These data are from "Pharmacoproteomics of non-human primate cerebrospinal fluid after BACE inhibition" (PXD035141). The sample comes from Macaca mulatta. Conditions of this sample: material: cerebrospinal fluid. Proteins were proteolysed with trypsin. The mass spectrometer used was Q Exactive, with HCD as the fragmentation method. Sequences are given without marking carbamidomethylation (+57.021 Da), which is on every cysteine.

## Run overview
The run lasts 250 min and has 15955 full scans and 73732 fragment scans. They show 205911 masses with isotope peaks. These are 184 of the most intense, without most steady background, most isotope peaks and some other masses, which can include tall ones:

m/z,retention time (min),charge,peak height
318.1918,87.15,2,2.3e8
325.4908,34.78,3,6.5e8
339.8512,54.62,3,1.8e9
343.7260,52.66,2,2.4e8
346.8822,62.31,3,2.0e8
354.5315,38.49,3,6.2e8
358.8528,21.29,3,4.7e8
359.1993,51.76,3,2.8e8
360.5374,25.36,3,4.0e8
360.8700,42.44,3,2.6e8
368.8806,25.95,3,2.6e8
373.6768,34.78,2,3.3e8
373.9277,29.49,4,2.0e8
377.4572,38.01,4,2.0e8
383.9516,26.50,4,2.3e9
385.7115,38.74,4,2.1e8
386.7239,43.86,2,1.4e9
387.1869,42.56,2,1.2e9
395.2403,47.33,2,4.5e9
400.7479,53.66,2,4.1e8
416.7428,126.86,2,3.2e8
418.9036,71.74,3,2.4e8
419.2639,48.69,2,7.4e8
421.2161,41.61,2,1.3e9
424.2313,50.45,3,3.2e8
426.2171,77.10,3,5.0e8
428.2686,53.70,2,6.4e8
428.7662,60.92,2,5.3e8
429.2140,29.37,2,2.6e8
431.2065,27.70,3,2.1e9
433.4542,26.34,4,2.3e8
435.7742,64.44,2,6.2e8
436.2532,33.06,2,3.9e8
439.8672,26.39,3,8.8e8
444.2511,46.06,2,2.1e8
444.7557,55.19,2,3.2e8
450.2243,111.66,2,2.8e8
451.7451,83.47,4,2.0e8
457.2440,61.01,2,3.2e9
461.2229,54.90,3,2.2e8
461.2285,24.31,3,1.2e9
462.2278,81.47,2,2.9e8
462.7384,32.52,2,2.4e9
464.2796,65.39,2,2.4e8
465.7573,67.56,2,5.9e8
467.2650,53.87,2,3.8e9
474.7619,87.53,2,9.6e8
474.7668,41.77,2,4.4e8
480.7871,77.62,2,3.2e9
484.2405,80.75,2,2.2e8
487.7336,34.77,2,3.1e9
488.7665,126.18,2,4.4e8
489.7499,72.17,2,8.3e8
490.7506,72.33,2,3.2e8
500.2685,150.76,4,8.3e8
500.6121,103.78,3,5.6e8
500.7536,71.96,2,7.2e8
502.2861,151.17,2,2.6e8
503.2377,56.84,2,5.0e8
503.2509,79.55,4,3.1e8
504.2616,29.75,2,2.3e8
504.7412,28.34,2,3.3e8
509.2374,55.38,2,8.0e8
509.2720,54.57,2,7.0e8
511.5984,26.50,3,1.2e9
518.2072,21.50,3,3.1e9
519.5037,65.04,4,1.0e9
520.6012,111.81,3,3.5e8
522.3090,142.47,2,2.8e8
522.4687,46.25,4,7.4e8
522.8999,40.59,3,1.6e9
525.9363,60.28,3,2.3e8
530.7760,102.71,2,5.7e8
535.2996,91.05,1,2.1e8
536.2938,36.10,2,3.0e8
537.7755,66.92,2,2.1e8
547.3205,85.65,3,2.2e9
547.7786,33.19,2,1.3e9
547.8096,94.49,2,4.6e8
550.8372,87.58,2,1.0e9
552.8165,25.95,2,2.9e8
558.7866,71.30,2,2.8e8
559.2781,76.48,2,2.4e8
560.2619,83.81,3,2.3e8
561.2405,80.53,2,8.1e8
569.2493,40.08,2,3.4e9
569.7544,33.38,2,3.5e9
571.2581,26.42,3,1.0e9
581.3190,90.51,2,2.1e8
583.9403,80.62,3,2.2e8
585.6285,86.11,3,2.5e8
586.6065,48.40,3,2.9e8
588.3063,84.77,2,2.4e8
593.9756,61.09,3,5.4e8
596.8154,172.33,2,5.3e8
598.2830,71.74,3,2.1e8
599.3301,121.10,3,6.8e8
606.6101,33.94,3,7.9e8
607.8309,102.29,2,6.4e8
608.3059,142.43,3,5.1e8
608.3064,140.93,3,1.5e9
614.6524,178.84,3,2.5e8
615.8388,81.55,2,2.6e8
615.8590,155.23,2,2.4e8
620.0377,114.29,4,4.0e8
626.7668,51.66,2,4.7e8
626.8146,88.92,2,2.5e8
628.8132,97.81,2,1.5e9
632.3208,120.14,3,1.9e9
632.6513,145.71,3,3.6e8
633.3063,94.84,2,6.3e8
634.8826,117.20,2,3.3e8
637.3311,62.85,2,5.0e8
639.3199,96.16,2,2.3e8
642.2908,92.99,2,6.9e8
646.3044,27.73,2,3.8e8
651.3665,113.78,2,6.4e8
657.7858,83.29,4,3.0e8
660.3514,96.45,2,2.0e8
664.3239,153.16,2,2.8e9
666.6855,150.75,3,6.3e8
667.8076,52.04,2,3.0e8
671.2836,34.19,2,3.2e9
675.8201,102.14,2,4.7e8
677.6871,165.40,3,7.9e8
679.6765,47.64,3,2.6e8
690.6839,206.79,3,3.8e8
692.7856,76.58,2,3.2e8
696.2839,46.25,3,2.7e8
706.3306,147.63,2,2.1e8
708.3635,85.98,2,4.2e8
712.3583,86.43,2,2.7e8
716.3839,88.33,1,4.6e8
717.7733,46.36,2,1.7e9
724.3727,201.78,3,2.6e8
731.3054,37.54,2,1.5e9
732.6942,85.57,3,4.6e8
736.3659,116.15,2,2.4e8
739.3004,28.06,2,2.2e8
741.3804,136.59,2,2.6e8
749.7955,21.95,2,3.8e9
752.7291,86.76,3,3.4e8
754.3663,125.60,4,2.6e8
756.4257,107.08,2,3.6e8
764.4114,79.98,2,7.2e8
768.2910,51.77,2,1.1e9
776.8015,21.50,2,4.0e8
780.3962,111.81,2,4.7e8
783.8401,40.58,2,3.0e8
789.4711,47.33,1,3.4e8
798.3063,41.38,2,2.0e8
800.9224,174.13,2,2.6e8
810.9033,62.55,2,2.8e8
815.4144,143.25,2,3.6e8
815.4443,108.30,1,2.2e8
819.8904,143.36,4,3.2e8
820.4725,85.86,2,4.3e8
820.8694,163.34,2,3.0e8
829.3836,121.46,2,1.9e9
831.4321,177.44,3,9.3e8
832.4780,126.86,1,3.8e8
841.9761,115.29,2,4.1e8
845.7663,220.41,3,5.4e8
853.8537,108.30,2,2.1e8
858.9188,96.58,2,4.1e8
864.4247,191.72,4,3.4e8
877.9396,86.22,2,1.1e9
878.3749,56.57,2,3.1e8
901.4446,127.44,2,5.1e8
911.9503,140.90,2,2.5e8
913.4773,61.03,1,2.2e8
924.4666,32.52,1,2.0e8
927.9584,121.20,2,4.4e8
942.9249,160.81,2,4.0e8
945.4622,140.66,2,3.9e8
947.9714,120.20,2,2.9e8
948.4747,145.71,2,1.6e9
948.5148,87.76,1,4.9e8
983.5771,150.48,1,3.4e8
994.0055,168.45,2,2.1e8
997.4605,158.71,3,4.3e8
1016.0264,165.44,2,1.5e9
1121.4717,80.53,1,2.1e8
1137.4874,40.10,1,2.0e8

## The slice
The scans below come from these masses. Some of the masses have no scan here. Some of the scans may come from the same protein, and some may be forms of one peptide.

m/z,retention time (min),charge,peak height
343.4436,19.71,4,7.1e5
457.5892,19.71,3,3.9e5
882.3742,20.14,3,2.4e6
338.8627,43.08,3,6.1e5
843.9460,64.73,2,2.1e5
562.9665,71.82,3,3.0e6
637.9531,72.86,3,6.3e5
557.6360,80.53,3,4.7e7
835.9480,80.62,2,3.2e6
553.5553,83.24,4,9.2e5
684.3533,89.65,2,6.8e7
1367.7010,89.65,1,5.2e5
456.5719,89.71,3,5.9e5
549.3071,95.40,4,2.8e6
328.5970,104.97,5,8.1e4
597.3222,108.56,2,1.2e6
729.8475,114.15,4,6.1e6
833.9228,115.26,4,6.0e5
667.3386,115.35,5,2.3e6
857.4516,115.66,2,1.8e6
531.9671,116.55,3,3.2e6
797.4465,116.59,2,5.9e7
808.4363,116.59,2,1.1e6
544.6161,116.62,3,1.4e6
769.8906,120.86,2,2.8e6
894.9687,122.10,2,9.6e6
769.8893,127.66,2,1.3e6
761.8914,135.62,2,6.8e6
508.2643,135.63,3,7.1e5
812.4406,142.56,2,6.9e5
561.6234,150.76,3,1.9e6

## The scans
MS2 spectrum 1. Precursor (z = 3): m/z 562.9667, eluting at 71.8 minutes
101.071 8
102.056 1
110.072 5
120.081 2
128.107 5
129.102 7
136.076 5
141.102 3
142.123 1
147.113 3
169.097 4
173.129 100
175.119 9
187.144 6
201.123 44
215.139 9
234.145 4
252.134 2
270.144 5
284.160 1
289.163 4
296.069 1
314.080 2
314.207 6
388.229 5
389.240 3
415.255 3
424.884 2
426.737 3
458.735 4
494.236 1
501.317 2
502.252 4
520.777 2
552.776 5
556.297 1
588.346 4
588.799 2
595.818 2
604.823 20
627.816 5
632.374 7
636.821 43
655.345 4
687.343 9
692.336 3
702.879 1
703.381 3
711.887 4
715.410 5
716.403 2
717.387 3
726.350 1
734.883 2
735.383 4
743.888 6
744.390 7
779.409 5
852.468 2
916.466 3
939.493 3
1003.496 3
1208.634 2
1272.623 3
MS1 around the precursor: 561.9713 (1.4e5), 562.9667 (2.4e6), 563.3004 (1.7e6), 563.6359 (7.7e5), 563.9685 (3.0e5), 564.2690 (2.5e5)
Ions assigned: 175.119 (y(1)); 632.374 (y(6)); 779.409 (y(7)); 916.466 (y(8)); 458.735 (y(8)(2+)); 1003.496 (y(9)); 502.252 (y(9)(2+)); 552.776 (y(10)(2+)); 1272.623 (y(12)); 636.821 (y(12)(2+)); 687.343 (y(13)(2+)); 743.888 (y(14)(2+)); 201.123 (b(2)); 314.207 (b(3)); 415.255 (b(4)); 715.410 (y(7)-CH4SO); 852.468 (y(8)-CH4SO); 426.737 (y(8)-CH4SO(2+)); 520.777 (y(10)-CH4SO(2+)); 1208.634 (y(12)-CH4SO); 604.823 (y(12)-CH4SO(2+)); 627.816 (y(12)-H2O(2+)); 655.345 (y(13)-CH4SO(2+)); 711.887 (y(14)-CH4SO(2+)); 734.883 (y(14)-H2O(2+)); 173.129 (a(2)); 141.102 (internal-PA-CO); 169.097 (internal-PA); 187.144 (internal-LT-CO); 215.139 (internal-LT); 252.134 (internal-TPA-H2O); 270.144 (internal-TPA); 494.236 (internal-PATSH); 110.072 (immonium H); 735.383 (y(14)-H2O(2+) M+1); 744.390 (y(14)(2+) M+1)
Best hit: TVLTPATSHM[Oxidation]GSVTIR
Estimated probability: 99%

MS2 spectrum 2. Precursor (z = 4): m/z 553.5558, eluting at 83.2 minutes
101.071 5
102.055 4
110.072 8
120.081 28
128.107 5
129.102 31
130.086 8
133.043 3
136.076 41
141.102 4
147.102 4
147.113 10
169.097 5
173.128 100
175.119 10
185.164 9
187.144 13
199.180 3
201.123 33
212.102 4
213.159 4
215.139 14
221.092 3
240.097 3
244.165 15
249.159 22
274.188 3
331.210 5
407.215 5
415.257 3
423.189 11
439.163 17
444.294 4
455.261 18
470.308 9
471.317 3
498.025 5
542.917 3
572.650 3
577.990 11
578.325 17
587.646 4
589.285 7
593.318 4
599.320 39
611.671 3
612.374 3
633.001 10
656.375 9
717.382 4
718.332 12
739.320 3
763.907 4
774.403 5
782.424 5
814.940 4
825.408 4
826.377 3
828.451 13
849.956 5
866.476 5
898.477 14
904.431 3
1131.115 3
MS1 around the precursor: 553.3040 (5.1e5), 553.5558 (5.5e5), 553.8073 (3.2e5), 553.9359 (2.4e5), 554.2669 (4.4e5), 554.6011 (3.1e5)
Ions assigned: 147.113 (y(1)); 763.907 (y(14)(2+)); 849.956 (y(16)(2+)); 898.477 (y(17)(2+)); 599.320 (y(17)(3+)); 633.001 (y(18)(3+)); 201.123 (b(2)); 415.257 (b(4)); 129.102 (y(1)-H2O); 130.086 (y(1)-NH3); 866.476 (y(17)-CH4SO(2+)); 173.128 (a(2)); 470.308 (internal-VTIR); 110.072 (immonium H)
Best hit: TVLTPATSHM[Oxidation]GSVTIRIPANK isolated at M+1
Estimated probability: 80%
Other contenders: TVLTPATSHMGSVTIRIP[Oxidation]ANK isolated at M+1 5%
These differ only in where the modification sits.

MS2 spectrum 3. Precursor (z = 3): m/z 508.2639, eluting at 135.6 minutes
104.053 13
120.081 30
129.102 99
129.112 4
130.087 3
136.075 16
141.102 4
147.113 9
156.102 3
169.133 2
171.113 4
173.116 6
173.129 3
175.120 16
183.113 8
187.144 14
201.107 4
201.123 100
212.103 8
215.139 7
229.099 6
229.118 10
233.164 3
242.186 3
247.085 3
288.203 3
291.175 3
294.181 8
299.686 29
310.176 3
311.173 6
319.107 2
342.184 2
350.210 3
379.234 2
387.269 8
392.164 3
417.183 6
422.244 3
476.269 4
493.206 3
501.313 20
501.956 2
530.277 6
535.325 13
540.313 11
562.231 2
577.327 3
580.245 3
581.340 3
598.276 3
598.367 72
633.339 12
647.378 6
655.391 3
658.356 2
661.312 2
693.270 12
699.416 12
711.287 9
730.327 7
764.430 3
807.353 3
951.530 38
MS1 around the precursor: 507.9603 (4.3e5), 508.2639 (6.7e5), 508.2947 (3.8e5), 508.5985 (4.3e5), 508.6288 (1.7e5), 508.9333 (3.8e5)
Ions assigned: 175.120 (y(1)); 288.203 (y(2)); 387.269 (y(3)); 501.313 (y(4)); 598.367 (y(5)); 299.686 (y(5)(2+)); 699.416 (y(6)); 350.210 (y(6)(2+)); 493.206 (b(4)); 580.245 (b(5)); 711.287 (b(6)); 581.340 (y(5)-NH3); 291.175 (y(5)-NH3(2+)); 562.231 (b(5)-H2O); 693.270 (b(6)-H2O); 171.113 (a(2)); 311.173 (internal-PNV); 392.164 (internal-PMY); 104.053 (immonium M); 129.112 (immonium R); 136.075 (immonium Y)
Best hit: TPMYSMITPNVLR
Estimated probability: 99%

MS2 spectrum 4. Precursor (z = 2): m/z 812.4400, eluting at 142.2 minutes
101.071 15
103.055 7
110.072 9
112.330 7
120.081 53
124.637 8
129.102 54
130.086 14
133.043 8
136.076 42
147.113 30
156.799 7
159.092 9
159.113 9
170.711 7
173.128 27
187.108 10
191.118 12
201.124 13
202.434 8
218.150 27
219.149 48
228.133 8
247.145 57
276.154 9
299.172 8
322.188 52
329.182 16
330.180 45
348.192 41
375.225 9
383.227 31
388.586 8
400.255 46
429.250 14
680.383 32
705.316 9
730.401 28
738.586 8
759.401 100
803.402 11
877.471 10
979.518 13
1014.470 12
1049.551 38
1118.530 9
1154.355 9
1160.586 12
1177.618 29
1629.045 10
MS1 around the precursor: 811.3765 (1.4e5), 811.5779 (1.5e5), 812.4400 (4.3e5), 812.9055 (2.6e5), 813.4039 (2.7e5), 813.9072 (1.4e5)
Ions assigned: 147.113 (y(1)); 276.154 (y(2)); 375.225 (y(3)); 730.401 (y(7)); 877.471 (y(8)); 1049.551 (y(10)); 1177.618 (y(11)); 247.145 (b(2)); 348.192 (b(3)); 129.102 (y(1)-H2O); 130.086 (y(1)-NH3); 1160.586 (y(11)-NH3); 330.180 (b(3)-H2O); 429.250 (b(4)-H2O); 219.149 (a(2)); 299.172 (internal-VQA); 329.182 (internal-TVQ); 101.071 (immonium Q); 120.081 (immonium F)
Best hit: FVTVQATFGAQVVEK
Estimated probability: 99%

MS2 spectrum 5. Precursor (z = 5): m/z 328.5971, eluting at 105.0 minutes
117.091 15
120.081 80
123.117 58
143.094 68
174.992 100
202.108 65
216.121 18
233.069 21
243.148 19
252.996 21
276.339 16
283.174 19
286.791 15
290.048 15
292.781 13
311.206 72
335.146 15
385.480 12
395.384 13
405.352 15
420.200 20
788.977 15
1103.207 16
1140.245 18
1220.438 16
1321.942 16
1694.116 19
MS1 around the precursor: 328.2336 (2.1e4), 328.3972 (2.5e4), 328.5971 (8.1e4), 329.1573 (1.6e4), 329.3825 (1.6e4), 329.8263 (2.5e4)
Ions assigned: no ion series assigned
Best hit: unidentified

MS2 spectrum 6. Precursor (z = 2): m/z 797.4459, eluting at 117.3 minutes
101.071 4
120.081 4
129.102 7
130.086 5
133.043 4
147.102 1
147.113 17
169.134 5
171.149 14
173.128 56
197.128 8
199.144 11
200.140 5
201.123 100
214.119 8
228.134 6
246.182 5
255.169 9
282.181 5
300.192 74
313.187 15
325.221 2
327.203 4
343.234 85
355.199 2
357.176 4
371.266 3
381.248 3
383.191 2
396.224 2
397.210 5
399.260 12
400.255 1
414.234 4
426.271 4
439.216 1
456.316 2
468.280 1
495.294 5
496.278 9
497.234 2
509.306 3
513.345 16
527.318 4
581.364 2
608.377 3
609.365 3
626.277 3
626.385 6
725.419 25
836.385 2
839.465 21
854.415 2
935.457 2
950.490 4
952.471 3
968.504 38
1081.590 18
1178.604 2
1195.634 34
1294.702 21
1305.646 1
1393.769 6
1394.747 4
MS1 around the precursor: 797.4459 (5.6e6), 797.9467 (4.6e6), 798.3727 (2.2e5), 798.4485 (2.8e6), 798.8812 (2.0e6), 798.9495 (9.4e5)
Ions assigned: 147.113 (y(1)); 246.182 (y(2)); 343.234 (y(3)); 456.316 (y(4)); 513.345 (y(5)); 725.419 (y(7)); 839.465 (y(8)); 968.504 (y(9)); 1081.590 (y(10)); 1195.634 (y(11)); 1294.702 (y(12)); 1393.769 (y(13)); 201.123 (b(2)); 300.192 (b(3)); 399.260 (b(4)); 626.385 (b(6)); 129.102 (y(1)-H2O); 130.086 (y(1)-NH3); 325.221 (y(3)-H2O); 950.490 (y(9)-H2O); 1178.604 (y(11)-NH3); 282.181 (b(3)-H2O); 381.248 (b(4)-H2O); 495.294 (b(5)-H2O); 496.278 (b(5)-NH3); 608.377 (b(6)-H2O); 609.365 (b(6)-NH3); 173.128 (a(2)); 371.266 (a(4)); 169.134 (internal-PV-CO); 171.149 (internal-VV-CO); 197.128 (internal-PV); 199.144 (internal-VV); 200.140 (internal-NI-CO); 214.119 (internal-VN); 228.134 (internal-NI); 313.187 (internal-VVN); 327.203 (internal-VNI); 357.176 (internal-NIE); 383.191 (internal-PDGI); 426.271 (internal-VVNI)
Best hit: TVVVNIENPDGIPVK
Estimated probability: 99%

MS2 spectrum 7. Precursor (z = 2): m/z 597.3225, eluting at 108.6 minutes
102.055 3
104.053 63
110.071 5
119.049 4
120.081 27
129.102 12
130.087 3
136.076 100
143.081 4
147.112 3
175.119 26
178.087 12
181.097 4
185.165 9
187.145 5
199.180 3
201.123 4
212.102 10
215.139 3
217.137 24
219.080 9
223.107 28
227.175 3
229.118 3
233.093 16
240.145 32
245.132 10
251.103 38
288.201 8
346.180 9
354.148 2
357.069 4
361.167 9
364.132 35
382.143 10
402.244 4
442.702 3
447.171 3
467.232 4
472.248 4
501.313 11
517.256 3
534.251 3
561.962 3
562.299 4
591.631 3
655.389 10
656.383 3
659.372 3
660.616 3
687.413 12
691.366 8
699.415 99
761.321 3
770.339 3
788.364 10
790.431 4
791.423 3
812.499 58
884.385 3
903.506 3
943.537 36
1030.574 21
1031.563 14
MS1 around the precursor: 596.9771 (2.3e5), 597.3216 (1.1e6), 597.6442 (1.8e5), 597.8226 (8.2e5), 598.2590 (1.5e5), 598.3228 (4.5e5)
Compared with scan 3, the neutral mass is about 329.14 Da lighter. Shared peaks include that scan's y(1), y(2), y(4) and y(6). Shifted by that mass: that scan's b(5) to 251.103 (b(2) here), b(6) to 382.143 (b(3) here).
Ions assigned: 175.119 (y(1)); 288.201 (y(2)); 501.313 (y(4)); 699.415 (y(6)); 812.499 (y(7)); 943.537 (y(8)); 1030.574 (y(9)); 251.103 (b(2)); 382.143 (b(3)); 233.093 (b(2)-H2O); 364.132 (b(3)-H2O); 223.107 (a(2)); 354.148 (a(3)); 187.145 (internal-IT-CO); 212.102 (internal-PN); 215.139 (internal-IT); 217.137 (internal-MI-CO); 219.080 (internal-SM); 245.132 (internal-MI); 346.180 (internal-MIT); 104.053 (immonium M); 136.076 (immonium Y)
Best hit: YSMITPNVLR
Estimated probability: 99%

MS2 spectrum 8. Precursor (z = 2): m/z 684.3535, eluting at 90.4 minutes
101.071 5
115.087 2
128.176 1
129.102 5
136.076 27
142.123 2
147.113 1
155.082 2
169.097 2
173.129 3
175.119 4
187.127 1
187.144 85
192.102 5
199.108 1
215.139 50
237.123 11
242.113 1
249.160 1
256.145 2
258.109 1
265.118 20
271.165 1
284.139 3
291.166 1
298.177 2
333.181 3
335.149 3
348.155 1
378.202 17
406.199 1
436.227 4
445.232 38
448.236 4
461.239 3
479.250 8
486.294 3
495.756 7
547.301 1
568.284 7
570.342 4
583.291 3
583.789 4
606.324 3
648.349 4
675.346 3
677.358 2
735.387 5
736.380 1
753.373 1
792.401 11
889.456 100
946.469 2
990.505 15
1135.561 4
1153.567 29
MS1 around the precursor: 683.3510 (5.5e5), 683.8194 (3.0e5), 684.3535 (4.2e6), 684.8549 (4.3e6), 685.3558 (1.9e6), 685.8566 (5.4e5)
Ions assigned: 175.119 (y(1)); 335.149 (y(2)); 448.236 (y(3)); 547.301 (y(4)); 648.349 (y(5)); 735.387 (y(6)); 792.401 (y(7)); 889.456 (y(8)); 445.232 (y(8)(2+)); 990.505 (y(9)); 495.756 (y(9)(2+)); 1153.567 (y(10)); 215.139 (b(2)); 378.202 (b(3)); 479.250 (b(4)); 436.227 (y(8)-H2O(2+)); 1135.561 (y(10)-H2O); 568.284 (y(10)-H2O(2+)); 461.239 (b(4)-H2O); 187.144 (a(2)); 675.346 (precursor-H2O(2+)); 155.082 (internal-PG); 199.108 (internal-TP); 237.123 (internal-YT-CO); 242.113 (internal-PGS); 265.118 (internal-YT); 136.076 (immonium Y)
Best hit: TIYTPGSTVLCR
Estimated probability: 99%

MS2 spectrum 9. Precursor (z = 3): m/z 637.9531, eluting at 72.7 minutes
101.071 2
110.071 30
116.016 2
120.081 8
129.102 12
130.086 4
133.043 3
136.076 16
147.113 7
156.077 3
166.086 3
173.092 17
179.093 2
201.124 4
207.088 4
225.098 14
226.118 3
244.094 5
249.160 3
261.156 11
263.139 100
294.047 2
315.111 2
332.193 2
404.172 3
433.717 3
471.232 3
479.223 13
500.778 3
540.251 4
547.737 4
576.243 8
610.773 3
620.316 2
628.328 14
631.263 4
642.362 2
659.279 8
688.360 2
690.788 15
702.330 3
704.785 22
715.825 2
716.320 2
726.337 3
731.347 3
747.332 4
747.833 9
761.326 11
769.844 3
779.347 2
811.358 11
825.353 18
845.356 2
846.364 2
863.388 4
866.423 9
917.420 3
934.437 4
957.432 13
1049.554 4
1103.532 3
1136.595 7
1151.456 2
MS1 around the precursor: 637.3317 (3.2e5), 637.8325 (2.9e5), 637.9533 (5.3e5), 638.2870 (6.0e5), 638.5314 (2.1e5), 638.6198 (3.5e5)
Ions assigned: 166.086 (y(1)); 263.139 (y(2)); 404.172 (b(3)); 726.337 (b(7)); 863.388 (b(8)); 934.437 (b(9)); 547.737 (b(10)(2+)); 576.243 (b(11)(2+)); 704.785 (b(13)(2+)); 761.326 (b(14)(2+)); 825.353 (b(15)(2+)); 846.364 (b(8)-NH3); 917.420 (b(9)-NH3); 226.118 (internal-QP); 315.111 (internal-CGP); 101.071 (immonium Q); 110.071 (immonium H); 120.081 (immonium F); 133.043 (immonium C(cam))
Best hit: SRCPPGAHACGPCLQPF
Estimated probability: 99%

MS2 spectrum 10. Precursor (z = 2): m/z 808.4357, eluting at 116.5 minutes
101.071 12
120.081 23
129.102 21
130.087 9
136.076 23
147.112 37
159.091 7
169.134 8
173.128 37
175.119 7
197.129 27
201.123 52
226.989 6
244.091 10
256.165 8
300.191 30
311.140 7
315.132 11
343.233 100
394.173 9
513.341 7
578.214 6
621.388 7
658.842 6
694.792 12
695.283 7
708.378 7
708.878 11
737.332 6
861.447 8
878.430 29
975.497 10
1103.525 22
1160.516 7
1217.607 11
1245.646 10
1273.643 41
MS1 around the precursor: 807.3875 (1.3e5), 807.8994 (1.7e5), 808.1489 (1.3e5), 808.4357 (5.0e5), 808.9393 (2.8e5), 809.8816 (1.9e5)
Against scan 6, this peptide measures about 21.98 Da heavier. Shared peaks include scan 6's b(2), b(3), y(1), y(3) and y(5). Moved by the same mass: that scan's y(8) to 861.447, y(11) to 1217.607.
Ions assigned: 147.112 (y(1)); 343.233 (y(3)); 513.341 (y(5)); 861.447 (y(8)); 1217.607 (y(11)); 658.842 (y(12)(2+)); 708.378 (y(13)(2+)); 201.123 (b(2)); 300.191 (b(3)); 1103.525 (b(10)); 1273.643 (b(12)); 129.102 (y(1)-H2O); 130.087 (y(1)-NH3); 173.128 (a(2)); 1245.646 (a(12)); 169.134 (internal-PV-CO); 197.129 (internal-PV); 244.091 (internal-EN); 708.878 (y(13)(2+) M+1)
Best hit: TVVVNIENPDGIPVK with a sodium ion in place of a proton (+21.982 Da) (unlocalised)
Estimated probability: 90%

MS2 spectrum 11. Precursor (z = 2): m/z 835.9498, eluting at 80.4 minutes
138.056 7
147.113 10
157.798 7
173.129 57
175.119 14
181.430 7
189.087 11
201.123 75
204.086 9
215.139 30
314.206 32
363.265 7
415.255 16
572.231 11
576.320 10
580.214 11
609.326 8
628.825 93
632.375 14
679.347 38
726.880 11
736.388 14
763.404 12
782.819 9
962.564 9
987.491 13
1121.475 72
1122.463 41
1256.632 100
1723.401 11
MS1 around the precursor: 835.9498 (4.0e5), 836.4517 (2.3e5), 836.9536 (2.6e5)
Against scan 1, this peptide measures about 15.99 Da lighter. Recurring here: scan 1's b(2), b(3), b(4), y(1) and y(6). Moved by the same mass, divided by the ion's charge: that scan's y(7) to 763.404, y(9) to 987.491, y(12) to 1256.632, y(12)(2+) to 628.825, y(13)(2+) to 679.347.
Ions assigned: 175.119 (y(1)); 632.375 (y(6)); 763.404 (y(7)); 987.491 (y(9)); 1256.632 (y(12)); 628.825 (y(12)(2+)); 679.347 (y(13)(2+)); 201.123 (b(2)); 314.206 (b(3)); 415.255 (b(4)); 726.880 (y(14)-H2O(2+)); 173.129 (a(2)); 189.087 (internal-TS); 215.139 (internal-LT)
Best hit: TVLTPATSHMGSVTIR
Estimated probability: 90%

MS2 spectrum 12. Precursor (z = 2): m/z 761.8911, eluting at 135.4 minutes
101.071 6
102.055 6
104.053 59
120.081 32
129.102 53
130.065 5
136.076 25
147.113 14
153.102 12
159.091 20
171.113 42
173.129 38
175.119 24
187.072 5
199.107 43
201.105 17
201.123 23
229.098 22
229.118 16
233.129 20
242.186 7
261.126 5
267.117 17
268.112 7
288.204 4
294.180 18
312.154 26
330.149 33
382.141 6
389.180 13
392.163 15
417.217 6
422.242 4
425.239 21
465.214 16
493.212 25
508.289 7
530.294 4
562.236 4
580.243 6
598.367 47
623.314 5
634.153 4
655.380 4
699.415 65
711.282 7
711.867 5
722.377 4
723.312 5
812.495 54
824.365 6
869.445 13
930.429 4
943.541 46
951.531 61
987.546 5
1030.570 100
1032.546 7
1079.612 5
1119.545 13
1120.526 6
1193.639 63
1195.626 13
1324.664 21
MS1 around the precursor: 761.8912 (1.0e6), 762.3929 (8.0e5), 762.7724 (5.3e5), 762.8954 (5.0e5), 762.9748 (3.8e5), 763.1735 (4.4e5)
Same neutral mass as scan 3, in a different charge state and at about the same time. The peaks in common include scan 3's b(4), b(5), b(6), y(1), y(2), y(5) and y(6).
Ions assigned: 175.119 (y(1)); 288.204 (y(2)); 598.367 (y(5)); 699.415 (y(6)); 812.495 (y(7)); 943.541 (y(8)); 1030.570 (y(9)); 1193.639 (y(10)); 1324.664 (y(11)); 199.107 (b(2)); 330.149 (b(3)); 493.212 (b(4)); 580.243 (b(5)); 711.282 (b(6)); 824.365 (b(7)); 562.236 (b(5)-H2O); 171.113 (a(2)); 465.214 (a(4)); 201.105 (internal-PM-CO); 229.098 (internal-PM); 382.141 (internal-MYS); 392.163 (internal-PMY); 104.053 (immonium M); 136.076 (immonium Y)
Best hit: TPMYSMITPNVLR
Estimated probability: 99%

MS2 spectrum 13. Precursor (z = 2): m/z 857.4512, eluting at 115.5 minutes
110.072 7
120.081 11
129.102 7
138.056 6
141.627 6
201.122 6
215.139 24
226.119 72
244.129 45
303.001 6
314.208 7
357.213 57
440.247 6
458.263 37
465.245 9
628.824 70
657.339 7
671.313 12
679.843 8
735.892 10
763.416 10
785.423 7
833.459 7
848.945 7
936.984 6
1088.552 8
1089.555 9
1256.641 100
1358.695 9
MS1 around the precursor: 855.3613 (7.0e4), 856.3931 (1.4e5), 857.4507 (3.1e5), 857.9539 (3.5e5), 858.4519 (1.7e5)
Ions assigned: 763.416 (y(7)); 1088.552 (y(10)); 1256.641 (y(12)); 628.824 (y(12)(2+)); 735.892 (y(14)(2+)); 785.423 (y(15)(2+)); 244.129 (b(2)); 357.213 (b(3)); 458.263 (b(4)); 226.119 (b(2)-H2O); 440.247 (b(4)-H2O); 848.945 (precursor-NH3(2+)); 201.122 (internal-VT); 215.139 (internal-LT); 314.208 (internal-VLT); 110.072 (immonium H); 1089.555 (y(10) M+1)
Best hit: [Carbamyl]-TVLTPATSHMGSVTIR
Estimated probability: 40%

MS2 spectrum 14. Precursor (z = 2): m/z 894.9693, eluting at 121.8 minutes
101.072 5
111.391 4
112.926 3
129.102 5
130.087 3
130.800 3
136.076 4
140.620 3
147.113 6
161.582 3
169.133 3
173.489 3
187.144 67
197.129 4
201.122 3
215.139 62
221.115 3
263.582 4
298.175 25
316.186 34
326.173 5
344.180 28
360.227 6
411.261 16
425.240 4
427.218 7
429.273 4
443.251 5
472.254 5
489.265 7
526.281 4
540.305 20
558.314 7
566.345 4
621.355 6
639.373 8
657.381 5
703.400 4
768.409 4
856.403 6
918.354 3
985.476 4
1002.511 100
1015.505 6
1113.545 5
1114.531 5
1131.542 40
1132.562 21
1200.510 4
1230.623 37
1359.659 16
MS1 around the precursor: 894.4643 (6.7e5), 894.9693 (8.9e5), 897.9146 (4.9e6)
Ions assigned: 147.113 (y(1)); 360.227 (y(3)); 489.265 (y(4)); 703.400 (y(6)); 1002.511 (y(9)); 1131.542 (y(10)); 1230.623 (y(11)); 1359.659 (y(12)); 215.139 (b(2)); 316.186 (b(3)); 429.273 (b(4)); 558.314 (b(5)); 657.381 (b(6)); 129.102 (y(1)-H2O); 130.087 (y(1)-NH3); 985.476 (y(9)-NH3); 1113.545 (y(10)-H2O); 1114.531 (y(10)-NH3); 197.129 (b(2)-H2O); 298.175 (b(3)-H2O); 411.261 (b(4)-H2O); 540.305 (b(5)-H2O); 639.373 (b(6)-H2O); 768.409 (b(7)-H2O); 187.144 (a(2)); 326.173 (internal-VEP); 344.180 (internal-TLE); 443.251 (internal-TLEV)
Best hit: TITLEVEPSDTIENVK isolated at M+1
Estimated probability: 90%

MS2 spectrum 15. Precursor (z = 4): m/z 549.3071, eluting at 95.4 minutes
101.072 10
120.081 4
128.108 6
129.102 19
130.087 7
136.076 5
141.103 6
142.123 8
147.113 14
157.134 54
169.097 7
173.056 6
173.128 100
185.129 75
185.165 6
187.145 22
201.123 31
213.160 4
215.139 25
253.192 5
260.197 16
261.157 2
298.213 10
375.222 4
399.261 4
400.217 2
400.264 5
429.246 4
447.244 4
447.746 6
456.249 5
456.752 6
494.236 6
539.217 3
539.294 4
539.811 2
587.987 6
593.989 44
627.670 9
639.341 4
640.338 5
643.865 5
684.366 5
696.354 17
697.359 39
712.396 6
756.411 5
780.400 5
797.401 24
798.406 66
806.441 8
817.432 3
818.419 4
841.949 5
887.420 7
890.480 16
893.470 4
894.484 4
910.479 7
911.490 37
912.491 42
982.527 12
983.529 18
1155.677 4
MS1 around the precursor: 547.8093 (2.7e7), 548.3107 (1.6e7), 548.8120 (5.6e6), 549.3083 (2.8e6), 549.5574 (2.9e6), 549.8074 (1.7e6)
Relative to scan 11, the neutral mass is about 523.31 Da heavier. The peaks in common include scan 11's b(2). Moved by the same mass, divided by the ion's charge: scan 11's y(6) to 1155.677 (y(11) here), y(12)(2+) to 890.480 (y(17)(2+) here).
Ions assigned: 147.113 (y(1)); 261.157 (y(2)); 429.246 (y(4)); 1155.677 (y(11)); 643.865 (y(12)(2+)); 712.396 (y(13)(2+)); 806.441 (y(15)(2+)); 841.949 (y(16)(2+)); 890.480 (y(17)(2+)); 593.989 (y(17)(3+)); 627.670 (y(18)(3+)); 201.123 (b(2)); 129.102 (y(1)-H2O); 130.087 (y(1)-NH3); 173.128 (a(2)); 494.236 (internal-PATSH)
Best hit: TVLTPATSHMGSVTIRIPANK
Estimated probability: 99%
Likely co-fragmented peptide: LAITGTYDLK, charge 2, m/z 547.81; its peaks: 185.129 (b(2)); 260.197 (y(2)); 298.213 (b(3)); 375.222 (y(3)); 399.261 (b(4)); 696.354 (y(6)); 797.401 (y(7))

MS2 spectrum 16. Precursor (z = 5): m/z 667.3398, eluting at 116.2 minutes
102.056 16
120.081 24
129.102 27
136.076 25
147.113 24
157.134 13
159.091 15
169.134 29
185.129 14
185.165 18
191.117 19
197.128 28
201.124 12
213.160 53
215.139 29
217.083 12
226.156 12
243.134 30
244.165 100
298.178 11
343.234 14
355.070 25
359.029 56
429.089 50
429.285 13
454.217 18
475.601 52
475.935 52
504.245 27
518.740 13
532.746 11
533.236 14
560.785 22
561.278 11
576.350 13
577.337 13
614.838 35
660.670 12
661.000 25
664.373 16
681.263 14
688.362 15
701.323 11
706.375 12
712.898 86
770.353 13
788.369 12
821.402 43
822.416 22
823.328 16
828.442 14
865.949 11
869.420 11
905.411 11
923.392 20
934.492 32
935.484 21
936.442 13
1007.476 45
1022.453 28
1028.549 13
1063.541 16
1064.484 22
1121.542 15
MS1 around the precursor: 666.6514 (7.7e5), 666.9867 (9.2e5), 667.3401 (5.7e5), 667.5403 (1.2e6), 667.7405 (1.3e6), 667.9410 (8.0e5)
Ions assigned: 147.113 (y(1)); 429.285 (y(4)); 576.350 (y(5)); 828.442 (y(7)); 1028.549 (y(9)); 614.838 (y(11)(2+)); 664.373 (y(12)(2+)); 712.898 (y(13)(2+)); 475.601 (y(13)(3+)); 243.134 (b(2)); 788.369 (b(7)); 905.411 (b(17)(2+)); 129.102 (y(1)-H2O); 770.353 (b(7)-H2O); 869.420 (b(8)-H2O); 215.139 (a(2)); 298.178 (internal-PVT); 102.056 (immonium E); 120.081 (immonium F); 475.935 (y(13)(3+) M+1)
Best hit: LESEETVVLEAHDANGDVPVTVTVHDFPGKK
Estimated probability: 90%

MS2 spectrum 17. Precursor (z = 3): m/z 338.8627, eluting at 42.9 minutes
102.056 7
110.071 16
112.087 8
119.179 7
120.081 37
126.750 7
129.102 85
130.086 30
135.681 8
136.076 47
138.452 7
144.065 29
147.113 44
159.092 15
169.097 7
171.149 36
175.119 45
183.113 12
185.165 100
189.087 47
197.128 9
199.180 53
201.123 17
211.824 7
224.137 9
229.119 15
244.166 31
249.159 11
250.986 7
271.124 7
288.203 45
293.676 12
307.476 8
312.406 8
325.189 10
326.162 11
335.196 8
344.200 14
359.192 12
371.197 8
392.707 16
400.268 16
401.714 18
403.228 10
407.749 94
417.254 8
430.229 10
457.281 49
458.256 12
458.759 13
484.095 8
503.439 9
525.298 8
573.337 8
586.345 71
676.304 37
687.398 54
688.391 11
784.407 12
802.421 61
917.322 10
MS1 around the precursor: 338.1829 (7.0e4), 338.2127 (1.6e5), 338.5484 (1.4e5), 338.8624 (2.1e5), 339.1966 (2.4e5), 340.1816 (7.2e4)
Ions assigned: 147.113 (y(1)); 244.166 (y(2)); 400.268 (y(3)); 586.345 (y(4)); 293.676 (y(4)(2+)); 687.398 (y(5)); 344.200 (y(5)(2+)); 802.421 (y(6)); 401.714 (y(6)(2+)); 458.256 (y(7)(2+)); 129.102 (y(1)-H2O); 130.086 (y(1)-NH3); 335.196 (y(5)-H2O(2+)); 784.407 (y(6)-H2O); 392.707 (y(6)-H2O(2+)); 185.165 (a(2)); 112.087 (immonium R-NH3); 159.092 (immonium W); 458.759 (y(7)(2+) M+1)
Best hit: VIDTWRPK
Estimated probability: 99%

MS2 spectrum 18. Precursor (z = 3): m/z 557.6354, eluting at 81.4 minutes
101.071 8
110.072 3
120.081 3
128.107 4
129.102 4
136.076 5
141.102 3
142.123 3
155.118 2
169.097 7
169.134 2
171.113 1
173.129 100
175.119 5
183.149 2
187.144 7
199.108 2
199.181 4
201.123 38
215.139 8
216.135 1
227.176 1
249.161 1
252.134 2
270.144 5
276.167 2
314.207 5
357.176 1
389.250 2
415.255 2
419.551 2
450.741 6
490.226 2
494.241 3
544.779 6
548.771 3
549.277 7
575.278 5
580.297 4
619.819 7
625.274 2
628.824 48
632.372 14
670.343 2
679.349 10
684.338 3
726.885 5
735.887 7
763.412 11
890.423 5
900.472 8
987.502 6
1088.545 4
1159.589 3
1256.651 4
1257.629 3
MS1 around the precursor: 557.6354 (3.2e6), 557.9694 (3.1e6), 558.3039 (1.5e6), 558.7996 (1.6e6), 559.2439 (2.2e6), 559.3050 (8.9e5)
Same neutral mass as scan 11, in a different charge state. The peaks in common include that scan's b(4), y(1), y(6), y(7), y(9), y(12), y(12)(2+) and y(13)(2+).
Ions assigned: 175.119 (y(1)); 389.250 (y(3)); 632.372 (y(6)); 763.412 (y(7)); 900.472 (y(8)); 450.741 (y(8)(2+)); 987.502 (y(9)); 1088.545 (y(10)); 544.779 (y(10)(2+)); 1159.589 (y(11)); 580.297 (y(11)(2+)); 1256.651 (y(12)); 628.824 (y(12)(2+)); 679.349 (y(13)(2+)); 735.887 (y(14)(2+)); 201.123 (b(2)); 314.207 (b(3)); 415.255 (b(4)); 548.771 (b(11)(2+)); 619.819 (y(12)-H2O(2+)); 670.343 (y(13)-H2O(2+)); 726.885 (y(14)-H2O(2+)); 173.129 (a(2)); 141.102 (internal-PA-CO); 169.097 (internal-PA); 171.113 (internal-TP-CO); 187.144 (internal-LT-CO); 199.108 (internal-TP); 215.139 (internal-LT); 252.134 (internal-TPA-H2O); 270.144 (internal-TPA); 357.176 (internal-PATS); 625.274 (internal-PATSHM); 110.072 (immonium H)
Best hit: TVLTPATSHMGSVTIR
Estimated probability: 99%

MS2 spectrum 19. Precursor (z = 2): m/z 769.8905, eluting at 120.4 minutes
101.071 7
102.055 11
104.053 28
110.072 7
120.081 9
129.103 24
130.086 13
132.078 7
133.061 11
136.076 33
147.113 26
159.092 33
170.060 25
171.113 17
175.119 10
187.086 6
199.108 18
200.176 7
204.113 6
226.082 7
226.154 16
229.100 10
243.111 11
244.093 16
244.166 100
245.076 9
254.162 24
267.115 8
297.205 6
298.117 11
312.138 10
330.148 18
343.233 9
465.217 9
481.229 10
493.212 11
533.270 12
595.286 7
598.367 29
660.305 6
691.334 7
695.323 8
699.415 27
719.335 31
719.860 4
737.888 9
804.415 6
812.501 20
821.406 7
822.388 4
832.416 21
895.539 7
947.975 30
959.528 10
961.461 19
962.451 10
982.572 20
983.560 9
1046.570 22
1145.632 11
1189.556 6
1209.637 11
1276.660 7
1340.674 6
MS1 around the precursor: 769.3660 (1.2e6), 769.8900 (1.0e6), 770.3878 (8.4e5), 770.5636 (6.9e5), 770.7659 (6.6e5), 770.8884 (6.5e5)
Compared with scan 3, this peptide measures about 16.00 Da heavier. Recurring here: that scan's b(4), y(1), y(5) and y(6).
Ions assigned: 175.119 (y(1)); 598.367 (y(5)); 699.415 (y(6)); 812.501 (y(7)); 959.528 (y(8)); 1046.570 (y(9)); 1209.637 (y(10)); 1340.674 (y(11)); 199.108 (b(2)); 330.148 (b(3)); 493.212 (b(4)); 895.539 (y(8)-CH4SO); 982.572 (y(9)-CH4SO); 1145.632 (y(10)-CH4SO); 312.138 (b(3)-H2O); 171.113 (a(2)); 465.217 (a(4)); 737.888 (precursor-CH4SO(2+)); 104.053 (immonium M); 136.076 (immonium Y)
Best hit: TPMYSM[Oxidation]ITPNVLR
Estimated probability: 99%

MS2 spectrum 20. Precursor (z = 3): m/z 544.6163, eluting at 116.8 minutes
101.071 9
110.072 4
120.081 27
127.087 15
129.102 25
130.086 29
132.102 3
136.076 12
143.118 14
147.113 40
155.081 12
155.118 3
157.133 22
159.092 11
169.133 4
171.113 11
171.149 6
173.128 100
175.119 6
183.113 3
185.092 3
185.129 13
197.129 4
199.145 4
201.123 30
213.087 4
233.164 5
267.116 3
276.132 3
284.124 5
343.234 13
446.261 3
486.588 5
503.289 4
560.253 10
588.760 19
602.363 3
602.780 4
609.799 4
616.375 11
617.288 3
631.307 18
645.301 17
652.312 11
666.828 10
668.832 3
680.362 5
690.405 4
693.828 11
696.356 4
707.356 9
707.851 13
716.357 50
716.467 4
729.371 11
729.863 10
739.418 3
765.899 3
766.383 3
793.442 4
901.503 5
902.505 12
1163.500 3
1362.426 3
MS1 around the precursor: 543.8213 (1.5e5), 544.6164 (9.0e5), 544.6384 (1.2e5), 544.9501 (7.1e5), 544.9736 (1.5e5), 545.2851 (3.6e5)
Ions assigned: 147.113 (y(1)); 343.234 (y(3)); 617.288 (y(11)(2+)); 666.828 (y(12)(2+)); 716.357 (y(13)(2+)); 765.899 (y(14)(2+)); 201.123 (b(2)); 129.102 (y(1)-H2O); 130.086 (y(1)-NH3); 707.356 (y(13)-H2O(2+)); 707.851 (y(13)-NH3(2+)); 183.113 (b(2)-H2O); 173.128 (a(2)); 143.118 (internal-GI-CO); 169.133 (internal-PV-CO); 171.113 (internal-GI); 171.149 (internal-VV-CO); 185.092 (internal-PD-CO); 197.129 (internal-PV); 199.145 (internal-VV); 213.087 (internal-PD)
Best hit: TVVVNIENPDGIPVK and a calcium ion in place of two protons (+37.947 Da), position not fixed by the fragments
Estimated probability: 40%

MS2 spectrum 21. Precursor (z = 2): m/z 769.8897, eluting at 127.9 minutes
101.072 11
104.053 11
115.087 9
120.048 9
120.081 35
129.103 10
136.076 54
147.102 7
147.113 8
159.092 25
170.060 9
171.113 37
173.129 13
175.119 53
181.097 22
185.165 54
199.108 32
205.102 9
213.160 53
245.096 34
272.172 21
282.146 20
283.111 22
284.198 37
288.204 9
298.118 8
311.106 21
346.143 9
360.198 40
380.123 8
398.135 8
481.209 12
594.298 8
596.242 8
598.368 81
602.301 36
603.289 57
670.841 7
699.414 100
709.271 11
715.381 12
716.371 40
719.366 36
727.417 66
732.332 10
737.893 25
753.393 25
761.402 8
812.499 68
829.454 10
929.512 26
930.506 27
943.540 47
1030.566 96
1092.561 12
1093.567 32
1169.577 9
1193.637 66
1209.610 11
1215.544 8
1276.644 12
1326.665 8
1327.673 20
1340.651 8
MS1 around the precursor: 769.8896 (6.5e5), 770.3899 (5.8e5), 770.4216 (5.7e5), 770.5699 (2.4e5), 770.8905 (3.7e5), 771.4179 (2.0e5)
Same precursor as scan 19, but 7 min later. A modification may sit on another residue here, which would move the fragments between the two sites. Recurring here: that scan's b(2), y(1), y(5), y(6) and y(7).
Ions assigned: 175.119 (y(1)); 288.204 (y(2)); 598.368 (y(5)); 699.414 (y(6)); 812.499 (y(7)); 943.540 (y(8)); 1030.566 (y(9)); 1193.637 (y(10)); 670.841 (y(11)(2+)); 719.366 (y(12)(2+)); 199.108 (b(2)); 346.143 (b(3)); 596.242 (b(5)); 181.097 (b(2)-H2O); 282.146 (b(3)-CH4SO); 709.271 (b(6)-H2O); 171.113 (a(2)); 737.893 (precursor-CH4SO(2+)); 185.165 (internal-VL-CO); 213.160 (internal-VL); 245.096 (internal-PM[Oxidation]); 283.111 (internal-M[Oxidation]Y-CO); 311.106 (internal-M[Oxidation]Y); 398.135 (internal-M[Oxidation]YS); 104.053 (immonium M); 136.076 (immonium Y)
Best hit: TPM[Oxidation]YSMITPNVLR
Estimated probability: 99%

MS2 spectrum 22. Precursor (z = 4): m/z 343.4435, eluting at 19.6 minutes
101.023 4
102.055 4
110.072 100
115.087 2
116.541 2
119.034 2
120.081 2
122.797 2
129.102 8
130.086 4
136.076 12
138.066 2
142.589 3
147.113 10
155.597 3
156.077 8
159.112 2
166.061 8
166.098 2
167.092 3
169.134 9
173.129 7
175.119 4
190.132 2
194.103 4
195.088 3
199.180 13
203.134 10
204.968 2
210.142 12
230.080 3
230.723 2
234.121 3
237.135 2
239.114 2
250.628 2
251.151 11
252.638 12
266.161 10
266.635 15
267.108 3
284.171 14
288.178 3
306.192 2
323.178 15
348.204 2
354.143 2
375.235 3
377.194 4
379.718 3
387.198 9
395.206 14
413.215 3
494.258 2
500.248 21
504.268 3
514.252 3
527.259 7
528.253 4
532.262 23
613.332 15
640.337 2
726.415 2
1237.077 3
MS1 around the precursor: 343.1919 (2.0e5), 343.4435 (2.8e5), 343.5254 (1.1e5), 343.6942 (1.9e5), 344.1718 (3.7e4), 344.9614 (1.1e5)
Ions assigned: 147.113 (y(1)); 284.171 (y(2)); 142.589 (y(2)(2+)); 413.215 (y(3)); 500.248 (y(4)); 250.628 (y(4)(2+)); 613.332 (y(5)); 726.415 (y(6)); 239.114 (b(2)); 395.206 (b(4)); 532.262 (b(5)); 266.635 (b(5)(2+)); 323.178 (b(6)(2+)); 379.718 (b(7)(2+)); 129.102 (y(1)-H2O); 130.086 (y(1)-NH3); 266.161 (y(2)-H2O); 377.194 (b(4)-H2O); 514.252 (b(5)-H2O); 504.268 (a(5)); 167.092 (internal-GH-CO); 195.088 (internal-GH); 251.151 (internal-HI); 267.108 (internal-EH); 354.143 (internal-SEH); 102.055 (immonium E); 110.072 (immonium H)
Best hit: HTVGHIILSEHK
Estimated probability: 99%

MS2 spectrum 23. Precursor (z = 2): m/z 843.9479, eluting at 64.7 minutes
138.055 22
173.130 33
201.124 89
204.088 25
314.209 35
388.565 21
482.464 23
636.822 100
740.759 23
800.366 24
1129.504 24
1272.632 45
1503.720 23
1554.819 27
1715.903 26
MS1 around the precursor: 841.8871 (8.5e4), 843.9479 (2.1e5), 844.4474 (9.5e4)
Same neutral mass as scan 1, in a different charge state, but 7 min earlier. The peaks in common include scan 1's b(2), b(3), y(12) and y(12)(2+).
Ions assigned: 1272.632 (y(12)); 636.822 (y(12)(2+)); 201.124 (b(2)); 314.209 (b(3)); 173.130 (a(2))
Best hit: TVLTPATSHM[Oxidation]GSVTIR
Estimated probability: 60%

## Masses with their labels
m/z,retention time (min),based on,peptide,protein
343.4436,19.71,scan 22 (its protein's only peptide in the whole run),HTVGHIILSEHK,MERTK (rests on one peptide)
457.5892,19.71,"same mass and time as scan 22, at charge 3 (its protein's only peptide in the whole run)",HTVGHIILSEHK,MERTK (rests on one peptide)
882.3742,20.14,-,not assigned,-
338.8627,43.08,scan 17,VIDTWRPK,SEMA6D
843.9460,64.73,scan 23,TVLTPATSHM[Oxidation]GSVTIR (uncertain),"Complement C3 (H9EXI6), if the peptide is right"
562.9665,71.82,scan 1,TVLTPATSHM[Oxidation]GSVTIR,Complement C3 (H9EXI6)
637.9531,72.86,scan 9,SRCPPGAHACGPCLQPF,NPDC1
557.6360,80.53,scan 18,TVLTPATSHMGSVTIR,Complement C3 (H9EXI6)
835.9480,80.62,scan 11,TVLTPATSHMGSVTIR,Complement C3 (H9EXI6)
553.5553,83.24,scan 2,TVLTPATSHM[Oxidation]GSVTIRIPANK isolated at M+1 (site uncertain),Complement C3 (H9EXI6)
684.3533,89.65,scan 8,TIYTPGSTVLCR,Complement C3 (H9EXI6)
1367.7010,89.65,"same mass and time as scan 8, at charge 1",TIYTPGSTVLCR,Complement C3 (H9EXI6)
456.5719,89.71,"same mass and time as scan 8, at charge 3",TIYTPGSTVLCR,Complement C3 (H9EXI6)
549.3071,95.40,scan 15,TVLTPATSHMGSVTIRIPANK,Complement C3 (H9EXI6)
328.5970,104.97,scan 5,not assigned,-
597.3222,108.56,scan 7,YSMITPNVLR,Complement C3 (H9EXI6)
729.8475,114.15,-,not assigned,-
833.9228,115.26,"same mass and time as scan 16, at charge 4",LESEETVVLEAHDANGDVPVTVTVHDFPGKK,Complement C3 (H9EXI6)
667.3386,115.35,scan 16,LESEETVVLEAHDANGDVPVTVTVHDFPGKK,Complement C3 (H9EXI6)
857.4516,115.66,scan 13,[Carbamyl]-TVLTPATSHMGSVTIR (only a guess),"Complement C3 (H9EXI6), if the peptide is right"
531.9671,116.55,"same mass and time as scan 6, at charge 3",TVVVNIENPDGIPVK,Complement C3 (H9EXI6)
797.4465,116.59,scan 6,TVVVNIENPDGIPVK,Complement C3 (H9EXI6)
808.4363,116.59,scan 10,"TVVVNIENPDGIPVK, carrying a sodium ion in place of a proton (+21.982 Da) at an undetermined site",Complement C3 (H9EXI6)
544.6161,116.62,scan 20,"TVVVNIENPDGIPVK plus a calcium ion in place of two protons (+37.947 Da), site not determined (only a guess)","Complement C3 (H9EXI6), if the peptide is right"
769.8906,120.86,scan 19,TPMYSM[Oxidation]ITPNVLR,Complement C3 (H9EXI6)
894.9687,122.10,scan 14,TITLEVEPSDTIENVK isolated at M+1,-
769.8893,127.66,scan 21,TPM[Oxidation]YSMITPNVLR,Complement C3 (H9EXI6)
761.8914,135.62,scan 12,TPMYSMITPNVLR,Complement C3 (H9EXI6)
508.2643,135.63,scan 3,TPMYSMITPNVLR,Complement C3 (H9EXI6)
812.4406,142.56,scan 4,FVTVQATFGAQVVEK,Complement C3 (H9EXI6)
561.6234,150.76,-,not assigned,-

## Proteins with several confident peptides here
- Scans 1, 2, 3, 4, 6, 7, 8, 10, 11, 12, 15, 16, 18, 19 and 21: 8 peptides of Complement C3 (C3, H9EXI6). These scans cover residues 23-66, 74-94, 105-119, 137-148 and 162-176 of its 1663 residues. Scans 13, 20 and 23 may belong here too.